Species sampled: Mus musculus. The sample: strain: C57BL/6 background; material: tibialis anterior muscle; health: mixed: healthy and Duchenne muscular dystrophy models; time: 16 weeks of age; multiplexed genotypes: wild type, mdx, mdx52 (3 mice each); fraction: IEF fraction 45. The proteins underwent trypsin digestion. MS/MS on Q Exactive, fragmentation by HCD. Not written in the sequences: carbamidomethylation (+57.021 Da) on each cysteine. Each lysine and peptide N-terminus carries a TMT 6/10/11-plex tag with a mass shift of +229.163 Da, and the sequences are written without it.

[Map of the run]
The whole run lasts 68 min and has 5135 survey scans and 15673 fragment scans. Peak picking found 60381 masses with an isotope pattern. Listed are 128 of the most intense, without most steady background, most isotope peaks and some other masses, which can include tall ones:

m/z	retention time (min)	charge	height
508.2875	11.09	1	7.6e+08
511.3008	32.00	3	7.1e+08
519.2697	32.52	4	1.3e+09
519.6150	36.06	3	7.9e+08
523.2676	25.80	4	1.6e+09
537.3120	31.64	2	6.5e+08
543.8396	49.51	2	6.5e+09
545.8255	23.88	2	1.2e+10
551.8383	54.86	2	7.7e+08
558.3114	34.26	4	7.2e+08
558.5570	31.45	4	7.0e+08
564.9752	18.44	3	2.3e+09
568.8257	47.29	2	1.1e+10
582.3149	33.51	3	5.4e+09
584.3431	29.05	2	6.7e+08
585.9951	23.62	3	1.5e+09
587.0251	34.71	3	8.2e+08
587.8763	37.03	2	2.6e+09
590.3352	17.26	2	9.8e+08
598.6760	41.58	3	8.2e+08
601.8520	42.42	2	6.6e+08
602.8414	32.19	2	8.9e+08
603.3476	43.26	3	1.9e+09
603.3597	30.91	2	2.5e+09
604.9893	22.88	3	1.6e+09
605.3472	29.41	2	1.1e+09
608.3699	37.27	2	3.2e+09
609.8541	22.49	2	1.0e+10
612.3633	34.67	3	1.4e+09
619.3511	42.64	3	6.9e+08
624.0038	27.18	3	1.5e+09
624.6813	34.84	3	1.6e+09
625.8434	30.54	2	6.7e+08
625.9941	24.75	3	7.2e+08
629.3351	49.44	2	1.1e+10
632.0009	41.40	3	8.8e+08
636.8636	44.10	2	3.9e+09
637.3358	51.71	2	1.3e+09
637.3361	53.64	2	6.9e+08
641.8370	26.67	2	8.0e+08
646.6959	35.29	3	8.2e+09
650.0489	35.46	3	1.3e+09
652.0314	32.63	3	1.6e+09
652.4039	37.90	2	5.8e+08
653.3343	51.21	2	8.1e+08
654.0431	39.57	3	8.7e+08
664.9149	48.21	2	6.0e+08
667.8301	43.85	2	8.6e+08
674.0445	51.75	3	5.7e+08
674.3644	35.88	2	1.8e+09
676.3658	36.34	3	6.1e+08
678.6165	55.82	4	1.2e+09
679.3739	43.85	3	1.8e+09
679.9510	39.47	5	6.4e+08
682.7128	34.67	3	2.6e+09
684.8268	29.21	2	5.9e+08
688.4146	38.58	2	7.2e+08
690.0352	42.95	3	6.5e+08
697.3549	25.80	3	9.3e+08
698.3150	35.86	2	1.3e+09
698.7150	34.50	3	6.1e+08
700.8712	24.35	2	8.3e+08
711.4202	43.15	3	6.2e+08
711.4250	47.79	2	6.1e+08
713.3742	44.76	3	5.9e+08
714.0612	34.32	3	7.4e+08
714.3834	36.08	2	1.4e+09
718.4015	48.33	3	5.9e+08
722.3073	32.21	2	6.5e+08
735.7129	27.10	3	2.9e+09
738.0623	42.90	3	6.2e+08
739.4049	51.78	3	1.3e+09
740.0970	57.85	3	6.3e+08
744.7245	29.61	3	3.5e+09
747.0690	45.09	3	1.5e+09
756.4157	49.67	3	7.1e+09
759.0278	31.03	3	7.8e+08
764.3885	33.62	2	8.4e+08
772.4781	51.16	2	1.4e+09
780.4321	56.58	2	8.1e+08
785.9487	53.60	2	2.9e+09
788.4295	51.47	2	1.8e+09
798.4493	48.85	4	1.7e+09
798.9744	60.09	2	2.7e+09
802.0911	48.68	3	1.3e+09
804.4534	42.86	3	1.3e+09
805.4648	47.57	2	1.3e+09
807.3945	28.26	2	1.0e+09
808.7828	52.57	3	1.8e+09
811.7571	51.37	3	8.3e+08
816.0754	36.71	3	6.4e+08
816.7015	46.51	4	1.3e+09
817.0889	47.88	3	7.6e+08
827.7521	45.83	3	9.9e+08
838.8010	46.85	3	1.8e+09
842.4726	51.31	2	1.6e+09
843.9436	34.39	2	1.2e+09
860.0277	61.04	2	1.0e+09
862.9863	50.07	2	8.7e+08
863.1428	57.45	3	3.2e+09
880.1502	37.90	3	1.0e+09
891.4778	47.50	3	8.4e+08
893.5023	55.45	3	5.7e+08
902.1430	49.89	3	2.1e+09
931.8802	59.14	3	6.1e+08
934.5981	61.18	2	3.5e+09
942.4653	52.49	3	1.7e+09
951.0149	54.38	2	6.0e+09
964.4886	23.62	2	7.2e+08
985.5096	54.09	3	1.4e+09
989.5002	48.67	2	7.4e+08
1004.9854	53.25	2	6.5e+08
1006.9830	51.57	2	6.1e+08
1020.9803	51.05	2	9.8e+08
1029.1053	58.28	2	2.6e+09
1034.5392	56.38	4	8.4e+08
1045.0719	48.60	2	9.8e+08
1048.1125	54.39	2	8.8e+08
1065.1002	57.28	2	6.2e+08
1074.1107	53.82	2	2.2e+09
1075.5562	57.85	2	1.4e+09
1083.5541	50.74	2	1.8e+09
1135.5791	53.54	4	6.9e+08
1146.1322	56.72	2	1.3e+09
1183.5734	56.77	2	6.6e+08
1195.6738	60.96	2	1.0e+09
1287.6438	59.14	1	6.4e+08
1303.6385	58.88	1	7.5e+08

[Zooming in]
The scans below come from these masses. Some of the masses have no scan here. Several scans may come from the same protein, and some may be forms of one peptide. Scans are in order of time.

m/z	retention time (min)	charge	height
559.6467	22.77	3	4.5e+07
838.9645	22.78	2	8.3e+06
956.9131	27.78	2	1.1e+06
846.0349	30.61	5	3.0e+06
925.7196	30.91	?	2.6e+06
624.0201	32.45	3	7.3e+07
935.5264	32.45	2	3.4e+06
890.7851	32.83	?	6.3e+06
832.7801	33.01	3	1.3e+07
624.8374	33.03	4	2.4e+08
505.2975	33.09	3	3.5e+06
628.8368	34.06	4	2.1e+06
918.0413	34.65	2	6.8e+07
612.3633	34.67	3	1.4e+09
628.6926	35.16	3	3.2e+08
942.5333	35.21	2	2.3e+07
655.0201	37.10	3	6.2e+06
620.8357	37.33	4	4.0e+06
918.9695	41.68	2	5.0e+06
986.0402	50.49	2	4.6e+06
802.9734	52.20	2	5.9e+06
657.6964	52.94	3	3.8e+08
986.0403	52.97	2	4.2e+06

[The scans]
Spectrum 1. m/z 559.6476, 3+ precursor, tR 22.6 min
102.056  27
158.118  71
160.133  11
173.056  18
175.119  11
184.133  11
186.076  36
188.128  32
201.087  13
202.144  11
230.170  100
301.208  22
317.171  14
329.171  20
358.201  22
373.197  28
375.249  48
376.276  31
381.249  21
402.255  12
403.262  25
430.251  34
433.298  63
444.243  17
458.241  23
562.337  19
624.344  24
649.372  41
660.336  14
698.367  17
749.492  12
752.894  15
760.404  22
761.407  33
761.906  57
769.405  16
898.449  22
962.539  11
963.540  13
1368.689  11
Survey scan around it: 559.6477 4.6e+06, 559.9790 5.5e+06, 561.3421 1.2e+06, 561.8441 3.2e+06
Call: AEERAELSEGK (near certain)
From: Tropomyosin alpha-1 chain (Tpm1, P58771)
Ions assigned: 102.056 [imm. E]; 230.170 [intact tag]; 301.208 [b_1]; 358.201 [b_4 2+]; 376.276 [y_1]; 402.255 [a_2]; 430.251 [b_2]; 433.298 [y_2]; 458.241 [b_6 2+]; 562.337 [y_3]; 624.344 [y_9 2+]; 649.372 [y_4]; 698.367 [b_4-NH3]; 769.405 [b_5-NH3]; 898.449 [b_6-NH3]; 962.539 [y_7]; 963.540 [y_7 isotope]

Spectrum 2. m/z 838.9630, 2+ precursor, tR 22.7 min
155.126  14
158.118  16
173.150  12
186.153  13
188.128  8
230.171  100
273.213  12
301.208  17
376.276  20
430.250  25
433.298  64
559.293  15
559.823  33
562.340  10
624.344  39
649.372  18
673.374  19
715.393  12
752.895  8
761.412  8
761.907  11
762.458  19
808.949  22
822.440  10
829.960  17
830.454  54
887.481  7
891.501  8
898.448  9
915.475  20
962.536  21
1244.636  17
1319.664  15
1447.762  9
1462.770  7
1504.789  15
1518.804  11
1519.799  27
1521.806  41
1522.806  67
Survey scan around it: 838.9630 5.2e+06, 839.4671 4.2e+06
Same neutral mass as scan 1, at another charge and at about the same time. Recurring here: scan 1's b_1, b_2, y_1, y_2, y_3, y_4, y_7 and y_9 2+.
Call: AEERAELSEGK (near certain)
From: Tropomyosin alpha-1 chain (Tpm1, P58771)
Ions assigned: 230.171 [intact tag]; 273.213 [a_1]; 301.208 [b_1]; 376.276 [y_1]; 430.250 [b_2]; 433.298 [y_2]; 559.293 [b_3]; 559.823 [y_8 2+]; 562.340 [y_3]; 624.344 [y_9 2+]; 649.372 [y_4]; 715.393 [b_4]; 762.458 [y_5]; 829.960 [parent-H2O 2+]; 830.454 [parent-NH3 2+]; 887.481 [a_6]; 891.501 [y_6]; 898.448 [b_6-NH3]; 915.475 [b_6]; 962.536 [y_7]; 1244.636 [b_9]

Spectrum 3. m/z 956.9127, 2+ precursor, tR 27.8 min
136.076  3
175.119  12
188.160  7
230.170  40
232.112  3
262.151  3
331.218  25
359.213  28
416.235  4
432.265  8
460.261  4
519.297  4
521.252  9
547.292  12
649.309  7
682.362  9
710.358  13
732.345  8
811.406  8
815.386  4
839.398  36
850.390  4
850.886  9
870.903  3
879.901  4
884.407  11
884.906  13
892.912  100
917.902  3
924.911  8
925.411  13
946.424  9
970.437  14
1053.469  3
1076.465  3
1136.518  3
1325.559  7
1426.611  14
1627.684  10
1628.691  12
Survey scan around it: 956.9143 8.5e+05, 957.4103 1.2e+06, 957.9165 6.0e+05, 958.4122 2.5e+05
Call: ETSYEMM(ox)M(ox)QCVSR (very likely) or ETSYEM(ox)M(ox)MQCVSR (long shot)
From: Mitochondrial carrier homolog 1 (Mtch1, Q791T5)
Ions assigned (top candidate): 136.076 [imm. Y]; 175.119 [y_1]; 230.170 [intact tag]; 262.151 [y_2]; 331.218 [a_1]; 359.213 [b_1]; 432.265 [a_2]; 460.261 [b_2]; 519.297 [a_3]; 521.252 [y_4]; 547.292 [b_3]; 649.309 [y_5]; 682.362 [a_4]; 710.358 [b_4]; 732.345 [y_6-CH4SO]; 811.406 [a_5]; 839.398 [b_5]; 924.911 [parent-CH4SO 2+]; 925.411 [parent-CH4SO 2+ isotope]; 970.437 [b_6]

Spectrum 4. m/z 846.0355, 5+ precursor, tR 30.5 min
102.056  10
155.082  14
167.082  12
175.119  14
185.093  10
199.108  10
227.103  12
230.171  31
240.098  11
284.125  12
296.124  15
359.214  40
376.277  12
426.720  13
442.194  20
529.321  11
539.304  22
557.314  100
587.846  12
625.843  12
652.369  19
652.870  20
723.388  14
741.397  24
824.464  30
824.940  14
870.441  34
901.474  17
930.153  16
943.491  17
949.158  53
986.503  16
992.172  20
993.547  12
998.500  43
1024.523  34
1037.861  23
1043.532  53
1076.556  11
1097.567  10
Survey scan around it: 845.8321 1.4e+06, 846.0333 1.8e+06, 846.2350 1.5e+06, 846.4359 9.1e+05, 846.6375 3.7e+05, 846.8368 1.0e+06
Call: EPTPSEQVGPEGSGSAAGESRPILTEEERQEQTKR picked at isotope +1 (very likely)
From: UBX domain-containing protein 1 (Ubxn1, Q922Y1)
Ions assigned: 102.056 [imm. E]; 155.082 [int. GP]; 167.082 [int. PS-H2O]; 175.119 [y_1]; 185.093 [int. PS]; 199.108 [int. PT]; 227.103 [int. PE]; 230.171 [intact tag]; 284.125 [int. GPE]; 359.214 [b_1]; 442.194 [int. PSEQ]; 529.321 [a_3]; 539.304 [b_3-H2O]; 557.314 [b_3]; 587.846 [y_7 2+]; 652.369 [y_8 2+]; 652.870 [y_8 2+ isotope]; 723.388 [b_5-H2O]; 741.397 [b_5]; 870.441 [b_6]; 930.153 [y_23 3+]; 949.158 [y_24 3+]; 992.172 [y_25 3+]; 993.547 [y_14 2+]; 998.500 [b_7]; 1024.523 [y_26 3+]; 1043.532 [y_27 3+]; 1076.556 [y_28 3+]; 1097.567 [b_8]

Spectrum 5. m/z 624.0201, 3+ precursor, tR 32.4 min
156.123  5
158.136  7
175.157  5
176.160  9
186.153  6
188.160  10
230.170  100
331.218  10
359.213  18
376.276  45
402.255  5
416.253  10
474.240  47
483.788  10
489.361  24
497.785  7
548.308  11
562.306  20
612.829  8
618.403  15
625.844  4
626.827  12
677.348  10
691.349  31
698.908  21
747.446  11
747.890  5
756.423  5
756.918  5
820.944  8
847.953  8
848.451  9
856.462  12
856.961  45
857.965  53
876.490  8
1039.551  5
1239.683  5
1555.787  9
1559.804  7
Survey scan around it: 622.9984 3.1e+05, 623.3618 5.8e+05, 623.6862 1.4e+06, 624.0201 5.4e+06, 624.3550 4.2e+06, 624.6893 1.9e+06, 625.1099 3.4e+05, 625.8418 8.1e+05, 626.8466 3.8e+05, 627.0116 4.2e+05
Call: EDKYEEEIK (near certain)
From: Tropomyosin alpha-1 chain (Tpm1, P58771) (or a close relative)
Ions assigned: 230.170 [intact tag]; 331.218 [a_1]; 359.213 [b_1]; 376.276 [y_1]; 416.253 [b_3 2+]; 474.240 [b_2]; 489.361 [y_2]; 497.785 [b_4 2+]; 562.306 [b_5 2+]; 618.403 [y_3]; 626.827 [b_6 2+]; 691.349 [b_7 2+]; 698.908 [y_7 2+]; 747.446 [y_4]; 747.890 [b_8 2+]; 756.423 [y_8 2+]; 756.918 [y_8 2+ isotope]; 876.490 [y_5]; 1039.551 [y_6]

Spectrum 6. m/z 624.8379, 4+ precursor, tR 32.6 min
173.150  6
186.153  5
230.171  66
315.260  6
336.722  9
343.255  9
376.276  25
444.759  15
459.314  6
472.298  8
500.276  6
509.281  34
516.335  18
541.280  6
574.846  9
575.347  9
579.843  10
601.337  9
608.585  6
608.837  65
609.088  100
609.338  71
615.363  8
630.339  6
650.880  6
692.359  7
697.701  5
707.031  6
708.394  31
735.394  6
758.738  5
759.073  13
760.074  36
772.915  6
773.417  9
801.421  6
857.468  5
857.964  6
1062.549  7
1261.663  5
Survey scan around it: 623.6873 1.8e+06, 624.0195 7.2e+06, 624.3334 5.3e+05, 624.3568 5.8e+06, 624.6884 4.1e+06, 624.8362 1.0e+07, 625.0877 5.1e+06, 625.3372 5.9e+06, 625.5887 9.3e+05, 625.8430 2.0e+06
Call: LEEAEKAADESERGM(ox)K (near certain)
From: Tropomyosin alpha-1 chain (Tpm1, P58771) (or a close relative)
Ions assigned: 230.171 [intact tag]; 315.260 [a_1]; 343.255 [b_1]; 376.276 [y_1]; 459.314 [y_2-CH4SO]; 472.298 [b_2]; 509.281 [y_7-CH4SO 2+]; 516.335 [y_3-CH4SO]; 541.280 [y_7 2+]; 579.843 [b_6 2+]; 601.337 [b_3]; 608.837 [parent-CH4SO 4+]; 609.088 [parent-CH4SO 4+ isotope]; 609.338 [parent-CH4SO 4+ 2nd isotope]; 615.363 [b_7 2+]; 650.880 [b_8 2+]; 708.394 [b_9 2+]; 772.915 [b_10 2+]; 773.417 [b_10 2+ isotope]; 801.421 [b_5]

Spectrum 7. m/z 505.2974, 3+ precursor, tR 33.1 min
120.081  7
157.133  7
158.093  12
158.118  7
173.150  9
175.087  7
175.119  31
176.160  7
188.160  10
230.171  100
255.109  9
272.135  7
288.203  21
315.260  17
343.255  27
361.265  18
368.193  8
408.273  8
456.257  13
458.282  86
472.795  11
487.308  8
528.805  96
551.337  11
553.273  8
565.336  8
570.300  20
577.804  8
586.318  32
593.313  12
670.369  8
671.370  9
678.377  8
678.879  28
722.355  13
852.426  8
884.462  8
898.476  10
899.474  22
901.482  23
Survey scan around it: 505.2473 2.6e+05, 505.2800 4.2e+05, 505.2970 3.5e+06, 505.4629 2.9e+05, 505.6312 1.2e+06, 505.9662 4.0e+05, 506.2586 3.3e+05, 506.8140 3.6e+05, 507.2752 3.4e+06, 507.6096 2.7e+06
Call: LDKENAID(-h2o)R (toss-up) or LDKENALD(-h2o)R (toss-up)
From: Tropomyosin alpha-1 chain (Tpm1, P58771) (or a close relative)
Ions assigned (top candidate): 158.093 [y_1-NH3]; 175.119 [y_1]; 230.171 [intact tag]; 255.109 [y_2-NH3]; 272.135 [y_2]; 315.260 [a_1]; 343.255 [b_1]; 368.193 [y_3-NH3]; 408.273 [b_3 2+]; 456.257 [y_4]; 458.282 [b_2]; 472.795 [b_4 2+]; 487.308 [int. KE]; 528.805 [y_7 2+]; 553.273 [y_5-NH3]; 565.336 [b_6 2+]; 570.300 [y_5]; 577.804 [y_8-NH3 2+]; 586.318 [y_8 2+]

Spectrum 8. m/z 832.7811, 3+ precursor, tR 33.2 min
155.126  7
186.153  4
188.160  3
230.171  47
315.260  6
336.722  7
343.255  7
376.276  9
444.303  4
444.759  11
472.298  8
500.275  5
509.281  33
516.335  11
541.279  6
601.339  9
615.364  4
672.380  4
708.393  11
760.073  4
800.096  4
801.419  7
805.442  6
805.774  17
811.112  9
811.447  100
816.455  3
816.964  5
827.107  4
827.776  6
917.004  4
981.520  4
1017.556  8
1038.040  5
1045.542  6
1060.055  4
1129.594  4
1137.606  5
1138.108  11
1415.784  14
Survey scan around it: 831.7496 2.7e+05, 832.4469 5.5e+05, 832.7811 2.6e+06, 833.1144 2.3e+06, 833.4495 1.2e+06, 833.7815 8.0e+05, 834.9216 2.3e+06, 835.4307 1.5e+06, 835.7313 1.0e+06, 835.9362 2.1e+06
The same neutral mass as scan 6, at another charge. Recurring here: scan 6's b_1, b_2, b_3, b_5, b_7 2+, b_9 2+, y_1 and y_7 2+.
Call: LEEAEKAADESERGM(ox)K (near certain)
From: Tropomyosin alpha-1 chain (Tpm1, P58771) (or a close relative)
Ions assigned: 230.171 [intact tag]; 315.260 [a_1]; 343.255 [b_1]; 376.276 [y_1]; 444.303 [a_2]; 472.298 [b_2]; 509.281 [y_7-CH4SO 2+]; 516.335 [y_3-CH4SO]; 541.279 [y_7 2+]; 601.339 [b_3]; 615.364 [b_7 2+]; 672.380 [b_4]; 708.393 [b_9 2+]; 801.419 [b_5]; 811.447 [parent-CH4SO 3+]; 827.107 [parent-NH3 3+]; 1017.556 [y_7-CH4SO]; 1415.784 [b_9]

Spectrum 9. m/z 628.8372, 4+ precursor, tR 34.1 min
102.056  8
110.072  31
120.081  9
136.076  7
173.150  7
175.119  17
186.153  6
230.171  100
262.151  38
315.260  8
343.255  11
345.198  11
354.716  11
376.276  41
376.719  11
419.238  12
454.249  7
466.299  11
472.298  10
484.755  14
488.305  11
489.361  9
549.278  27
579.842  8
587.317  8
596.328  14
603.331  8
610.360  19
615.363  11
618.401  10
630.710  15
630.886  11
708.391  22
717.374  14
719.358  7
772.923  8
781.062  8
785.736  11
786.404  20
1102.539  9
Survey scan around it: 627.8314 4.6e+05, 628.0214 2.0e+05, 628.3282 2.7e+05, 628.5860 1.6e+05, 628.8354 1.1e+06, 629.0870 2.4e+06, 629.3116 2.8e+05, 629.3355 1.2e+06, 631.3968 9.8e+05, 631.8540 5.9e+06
Against scan 6, this peptide measures about 16.00 Da heavier. Recurring here: scan 6's b_1, b_2, b_6 2+, b_7 2+, b_9 2+, b_10 2+ and y_1. Shifted by that mass, divided by the ion's charge: scan 6's y_7 2+ to 549.278.
Call: LEEAEKAADESERGM(diox)K (very likely)
From: Tropomyosin alpha-1 chain (Tpm1, P58771) (or a close relative)
Ions assigned: 102.056 [imm. E]; 230.171 [intact tag]; 315.260 [a_1]; 343.255 [b_1]; 376.276 [y_1]; 376.719 [y_4 2+]; 472.298 [b_2]; 484.755 [y_6 2+]; 549.278 [y_7 2+]; 579.842 [b_6 2+]; 596.328 [y_3]; 615.363 [b_7 2+]; 708.391 [b_9 2+]; 772.923 [b_10 2+]

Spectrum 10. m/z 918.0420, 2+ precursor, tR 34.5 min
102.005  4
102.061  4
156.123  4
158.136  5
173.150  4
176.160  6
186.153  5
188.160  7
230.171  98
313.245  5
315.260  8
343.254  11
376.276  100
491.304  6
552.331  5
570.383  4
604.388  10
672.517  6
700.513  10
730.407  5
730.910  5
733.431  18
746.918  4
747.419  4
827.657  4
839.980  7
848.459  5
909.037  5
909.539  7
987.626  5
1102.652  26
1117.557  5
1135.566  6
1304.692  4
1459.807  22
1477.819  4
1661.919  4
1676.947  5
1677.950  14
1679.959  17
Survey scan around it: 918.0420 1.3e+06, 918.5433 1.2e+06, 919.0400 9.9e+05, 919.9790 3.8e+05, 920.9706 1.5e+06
Call: LKGTEDELDK (near certain)
From: Tropomyosin alpha-1 chain (Tpm1, P58771) (or a close relative)
Ions assigned: 230.171 [intact tag]; 315.260 [a_1]; 343.254 [b_1]; 376.276 [y_1]; 491.304 [y_2]; 604.388 [y_3]; 672.517 [a_2]; 700.513 [b_2]; 730.407 [b_9 2+]; 730.910 [b_9 2+ isotope]; 733.431 [y_4]; 746.918 [y_9 2+]; 747.419 [y_9 2+ isotope]; 848.459 [y_5]; 909.037 [parent-H2O 2+]; 909.539 [parent-H2O 2+ isotope]; 987.626 [b_5]; 1102.652 [b_6]; 1117.557 [y_8-H2O]; 1135.566 [y_8]; 1459.807 [b_9]

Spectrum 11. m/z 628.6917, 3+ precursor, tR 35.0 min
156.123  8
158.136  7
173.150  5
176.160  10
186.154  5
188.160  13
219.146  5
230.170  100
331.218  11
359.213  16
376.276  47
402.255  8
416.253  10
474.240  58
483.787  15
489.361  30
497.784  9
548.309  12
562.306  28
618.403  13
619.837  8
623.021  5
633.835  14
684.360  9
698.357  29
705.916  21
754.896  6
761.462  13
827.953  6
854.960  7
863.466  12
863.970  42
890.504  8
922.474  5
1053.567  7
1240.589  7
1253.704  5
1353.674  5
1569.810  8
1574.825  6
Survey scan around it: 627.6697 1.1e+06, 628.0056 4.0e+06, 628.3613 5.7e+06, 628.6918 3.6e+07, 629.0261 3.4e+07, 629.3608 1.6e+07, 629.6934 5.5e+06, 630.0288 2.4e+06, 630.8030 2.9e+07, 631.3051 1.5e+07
Against scan 5, the neutral mass is about 14.01 Da heavier. Shared peaks include that scan's b_1, b_2, b_3 2+, b_4 2+, b_5 2+, y_1, y_2 and y_3. Shifted by that mass, divided by the ion's charge: that scan's b_6 2+ to 633.835, b_7 2+ to 698.357, b_8 2+ to 754.896, y_4 to 761.462, y_5 to 890.504.
Call: EDKYEE(me)EIK (very likely)
From: Tropomyosin alpha-1 chain (Tpm1, P58771) (or a close relative)
Ions assigned: 230.170 [intact tag]; 331.218 [a_1]; 359.213 [b_1]; 376.276 [y_1]; 416.253 [b_3 2+]; 474.240 [b_2]; 489.361 [y_2]; 497.784 [b_4 2+]; 562.306 [b_5 2+]; 618.403 [y_3]; 623.021 [parent-NH3 3+]; 633.835 [b_6 2+]; 698.357 [b_7 2+]; 705.916 [y_7 2+]; 754.896 [b_8 2+]; 761.462 [y_4]; 890.504 [y_5]; 1053.567 [y_6]

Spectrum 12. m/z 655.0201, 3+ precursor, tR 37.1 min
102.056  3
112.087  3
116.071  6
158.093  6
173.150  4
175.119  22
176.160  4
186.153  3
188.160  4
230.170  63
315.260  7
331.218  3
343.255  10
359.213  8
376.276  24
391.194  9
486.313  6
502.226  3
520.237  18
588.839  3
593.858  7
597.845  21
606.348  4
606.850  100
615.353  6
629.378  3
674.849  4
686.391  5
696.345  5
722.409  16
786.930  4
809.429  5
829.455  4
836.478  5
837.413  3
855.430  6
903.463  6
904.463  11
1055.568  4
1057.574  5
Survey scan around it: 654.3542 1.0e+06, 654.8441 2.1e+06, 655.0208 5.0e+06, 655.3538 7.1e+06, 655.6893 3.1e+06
Call: LE(me)EAE(me)KAADESER (very likely)
From: Tropomyosin alpha-1 chain (Tpm1, P58771) (or a close relative)
Ions assigned: 102.056 [imm. E]; 112.087 [imm. R-NH3]; 158.093 [y_1-NH3]; 175.119 [y_1]; 230.170 [intact tag]; 315.260 [a_1]; 343.255 [b_1]; 391.194 [y_3]; 486.313 [b_2]; 502.226 [y_4-H2O]; 520.237 [y_4]; 593.858 [b_6 2+]; 615.353 [b_3]; 629.378 [b_7 2+]; 674.849 [y_10 2+]; 686.391 [b_4]; 722.409 [b_9 2+]; 786.930 [b_10 2+]; 829.455 [b_5]

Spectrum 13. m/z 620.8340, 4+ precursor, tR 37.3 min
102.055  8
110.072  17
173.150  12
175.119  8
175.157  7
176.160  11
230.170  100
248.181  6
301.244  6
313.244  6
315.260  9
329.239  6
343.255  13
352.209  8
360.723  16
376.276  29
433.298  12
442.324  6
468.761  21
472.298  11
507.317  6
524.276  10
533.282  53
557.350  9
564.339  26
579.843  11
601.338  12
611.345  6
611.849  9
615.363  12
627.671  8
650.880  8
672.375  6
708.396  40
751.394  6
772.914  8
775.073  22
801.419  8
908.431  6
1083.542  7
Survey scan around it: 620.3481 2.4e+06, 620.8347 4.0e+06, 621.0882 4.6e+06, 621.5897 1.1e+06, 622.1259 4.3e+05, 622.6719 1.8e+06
Relative to scan 8, the neutral mass is about 16.01 Da lighter. Recurring here: scan 8's b_1, b_2, b_3, b_4, b_5, b_7 2+, b_9 2+ and y_1. Moved by the same mass, divided by the ion's charge: that scan's y_7 2+ to 533.282.
Call: LEEAEKAADESERGMK (very likely)
From: Tropomyosin alpha-1 chain (Tpm1, P58771) (or a close relative)
Ions assigned: 102.055 [imm. E]; 230.170 [intact tag]; 315.260 [a_1]; 343.255 [b_1]; 352.209 [y_4-NH3 2+]; 360.723 [y_4 2+]; 376.276 [y_1]; 468.761 [y_6 2+]; 472.298 [b_2]; 507.317 [y_2]; 524.276 [y_7-H2O 2+]; 533.282 [y_7 2+]; 564.339 [y_3]; 579.843 [b_6 2+]; 601.338 [b_3]; 615.363 [b_7 2+]; 650.880 [b_8 2+]; 672.375 [b_4]; 708.396 [b_9 2+]; 772.914 [b_10 2+]; 801.419 [b_5]

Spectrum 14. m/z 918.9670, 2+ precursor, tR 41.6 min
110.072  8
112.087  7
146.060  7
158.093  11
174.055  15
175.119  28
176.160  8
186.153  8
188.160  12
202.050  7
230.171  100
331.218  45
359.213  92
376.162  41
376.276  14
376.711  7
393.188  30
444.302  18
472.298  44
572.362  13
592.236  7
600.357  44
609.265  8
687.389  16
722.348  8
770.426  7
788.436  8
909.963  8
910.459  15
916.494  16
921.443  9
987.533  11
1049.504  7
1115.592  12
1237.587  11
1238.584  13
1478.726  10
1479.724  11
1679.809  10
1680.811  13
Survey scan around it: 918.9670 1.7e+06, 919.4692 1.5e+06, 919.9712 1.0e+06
Call: ELQSTQAQLSEW(diox)R (very likely)
From: Myosin-14 (Myh14, Q6URW6)
Ions assigned: 112.087 [imm. R-NH3]; 158.093 [y_1-NH3]; 175.119 [y_1]; 230.171 [intact tag]; 331.218 [a_1]; 359.213 [b_1]; 376.162 [y_2-NH3]; 393.188 [y_2]; 444.302 [a_2]; 472.298 [b_2]; 572.362 [a_3]; 592.236 [y_4-NH3]; 600.357 [b_3]; 609.265 [y_4]; 687.389 [b_4]; 722.348 [y_5]; 770.426 [b_5-H2O]; 788.436 [b_5]; 909.963 [parent-H2O 2+]; 910.459 [parent-NH3 2+]; 916.494 [b_6]; 921.443 [y_7]; 987.533 [b_7]; 1049.504 [y_8]; 1115.592 [b_8]; 1237.587 [y_10]; 1238.584 [y_10 isotope]; 1478.726 [y_12]; 1479.724 [y_12 isotope]

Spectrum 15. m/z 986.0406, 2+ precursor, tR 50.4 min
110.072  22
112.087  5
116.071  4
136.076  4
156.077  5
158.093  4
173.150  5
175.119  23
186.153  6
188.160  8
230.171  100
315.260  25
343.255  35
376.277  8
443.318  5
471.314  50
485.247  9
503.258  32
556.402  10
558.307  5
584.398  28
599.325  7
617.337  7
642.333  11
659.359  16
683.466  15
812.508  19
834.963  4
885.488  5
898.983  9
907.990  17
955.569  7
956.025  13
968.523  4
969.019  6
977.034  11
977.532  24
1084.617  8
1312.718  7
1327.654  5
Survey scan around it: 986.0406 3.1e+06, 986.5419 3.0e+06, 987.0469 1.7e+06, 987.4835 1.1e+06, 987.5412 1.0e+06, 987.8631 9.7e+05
Call: IQLVEE(me)ELDRAQER (likely)
From: Tropomyosin alpha-1 chain (Tpm1, P58771) (or a close relative), if the peptide is right
Ions assigned: 112.087 [imm. R-NH3]; 158.093 [y_1-NH3]; 175.119 [y_1]; 230.171 [intact tag]; 315.260 [a_1]; 343.255 [b_1]; 443.318 [a_2]; 471.314 [b_2]; 485.247 [y_4-H2O]; 503.258 [y_4]; 556.402 [a_3]; 584.398 [b_3]; 642.333 [y_5-NH3]; 659.359 [y_5]; 683.466 [b_4]; 812.508 [b_5]; 898.983 [b_13 2+]; 955.569 [b_6]; 977.034 [parent-H2O 2+]; 977.532 [parent-NH3 2+]; 1084.617 [b_7]; 1312.718 [b_9]

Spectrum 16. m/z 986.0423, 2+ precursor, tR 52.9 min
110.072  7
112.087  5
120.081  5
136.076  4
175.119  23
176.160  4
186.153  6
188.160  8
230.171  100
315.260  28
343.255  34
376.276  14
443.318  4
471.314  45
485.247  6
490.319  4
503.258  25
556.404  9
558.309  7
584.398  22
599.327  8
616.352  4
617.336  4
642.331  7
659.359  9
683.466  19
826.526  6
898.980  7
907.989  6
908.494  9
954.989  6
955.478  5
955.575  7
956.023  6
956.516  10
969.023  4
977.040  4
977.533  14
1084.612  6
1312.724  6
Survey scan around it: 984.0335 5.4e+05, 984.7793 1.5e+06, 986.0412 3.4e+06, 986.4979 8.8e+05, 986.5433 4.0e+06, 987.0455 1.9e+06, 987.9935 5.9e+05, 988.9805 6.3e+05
Call: IQLVE(me)EELDRAQER (very likely)
From: Tropomyosin alpha-1 chain (Tpm1, P58771) (or a close relative)
Ions assigned: 112.087 [imm. R-NH3]; 175.119 [y_1]; 230.171 [intact tag]; 315.260 [a_1]; 343.255 [b_1]; 443.318 [a_2]; 471.314 [b_2]; 485.247 [y_4-H2O]; 503.258 [y_4]; 556.404 [a_3]; 584.398 [b_3]; 642.331 [y_5-NH3]; 659.359 [y_5]; 683.466 [b_4]; 826.526 [b_5]; 898.980 [b_13 2+]; 955.575 [b_6]; 977.040 [parent-H2O 2+]; 977.533 [parent-NH3 2+]; 1084.612 [b_7]; 1312.724 [b_9]

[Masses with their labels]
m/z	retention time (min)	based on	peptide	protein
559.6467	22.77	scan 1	AEERAELSEGK	Tpm1
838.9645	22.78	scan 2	AEERAELSEGK	Tpm1
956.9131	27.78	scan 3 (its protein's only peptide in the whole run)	ETSYEMM(ox)M(ox)QCVSR (site uncertain)	Mtch1 (rests on one peptide)
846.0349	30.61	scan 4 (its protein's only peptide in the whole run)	EPTPSEQVGPEGSGSAAGESRPILTEEERQEQTKR picked at isotope +1	Ubxn1 (rests on one peptide)
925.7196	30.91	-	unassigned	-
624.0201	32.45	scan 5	EDKYEEEIK	Tpm1 (or a close relative)
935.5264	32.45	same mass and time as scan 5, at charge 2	EDKYEEEIK	Tpm1 (or a close relative)
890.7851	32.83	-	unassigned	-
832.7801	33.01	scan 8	LEEAEKAADESERGM(ox)K	Tpm1 (or a close relative)
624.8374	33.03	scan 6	LEEAEKAADESERGM(ox)K	Tpm1 (or a close relative)
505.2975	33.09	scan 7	LDKENAID(-h2o)R (I or L uncertain)	Tpm1 (or a close relative)
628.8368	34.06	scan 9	LEEAEKAADESERGM(diox)K	Tpm1 (or a close relative)
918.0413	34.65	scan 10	LKGTEDELDK	Tpm1 (or a close relative)
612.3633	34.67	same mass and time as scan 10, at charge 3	LKGTEDELDK	Tpm1 (or a close relative)
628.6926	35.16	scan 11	EDKYEE(me)EIK	Tpm1 (or a close relative)
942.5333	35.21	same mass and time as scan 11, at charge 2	EDKYEE(me)EIK	Tpm1 (or a close relative)
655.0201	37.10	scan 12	LE(me)EAE(me)KAADESER	Tpm1 (or a close relative)
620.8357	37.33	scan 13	LEEAEKAADESERGMK	Tpm1 (or a close relative)
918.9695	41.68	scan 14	ELQSTQAQLSEW(diox)R	Myh14
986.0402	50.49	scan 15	IQLVEE(me)ELDRAQER (uncertain)	Tpm1 (or a close relative), if the peptide is right
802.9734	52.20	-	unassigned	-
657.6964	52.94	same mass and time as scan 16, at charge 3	IQLVE(me)EELDRAQER	Tpm1 (or a close relative)
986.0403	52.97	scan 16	IQLVE(me)EELDRAQER	Tpm1 (or a close relative)

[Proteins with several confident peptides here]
- Scans 1, 2, 5, 6, 7, 8, 9, 10, 11, 12, 13 and 16: 7 peptides of Tropomyosin alpha-1 chain (Tpm1, P58771). These scans cover residues 13-21, 50-59, 92-105, 113-128, 179-189 and 218-226 of its 284 residues. 6 of the peptides could also come from a close relative. Scan 15 may belong here too.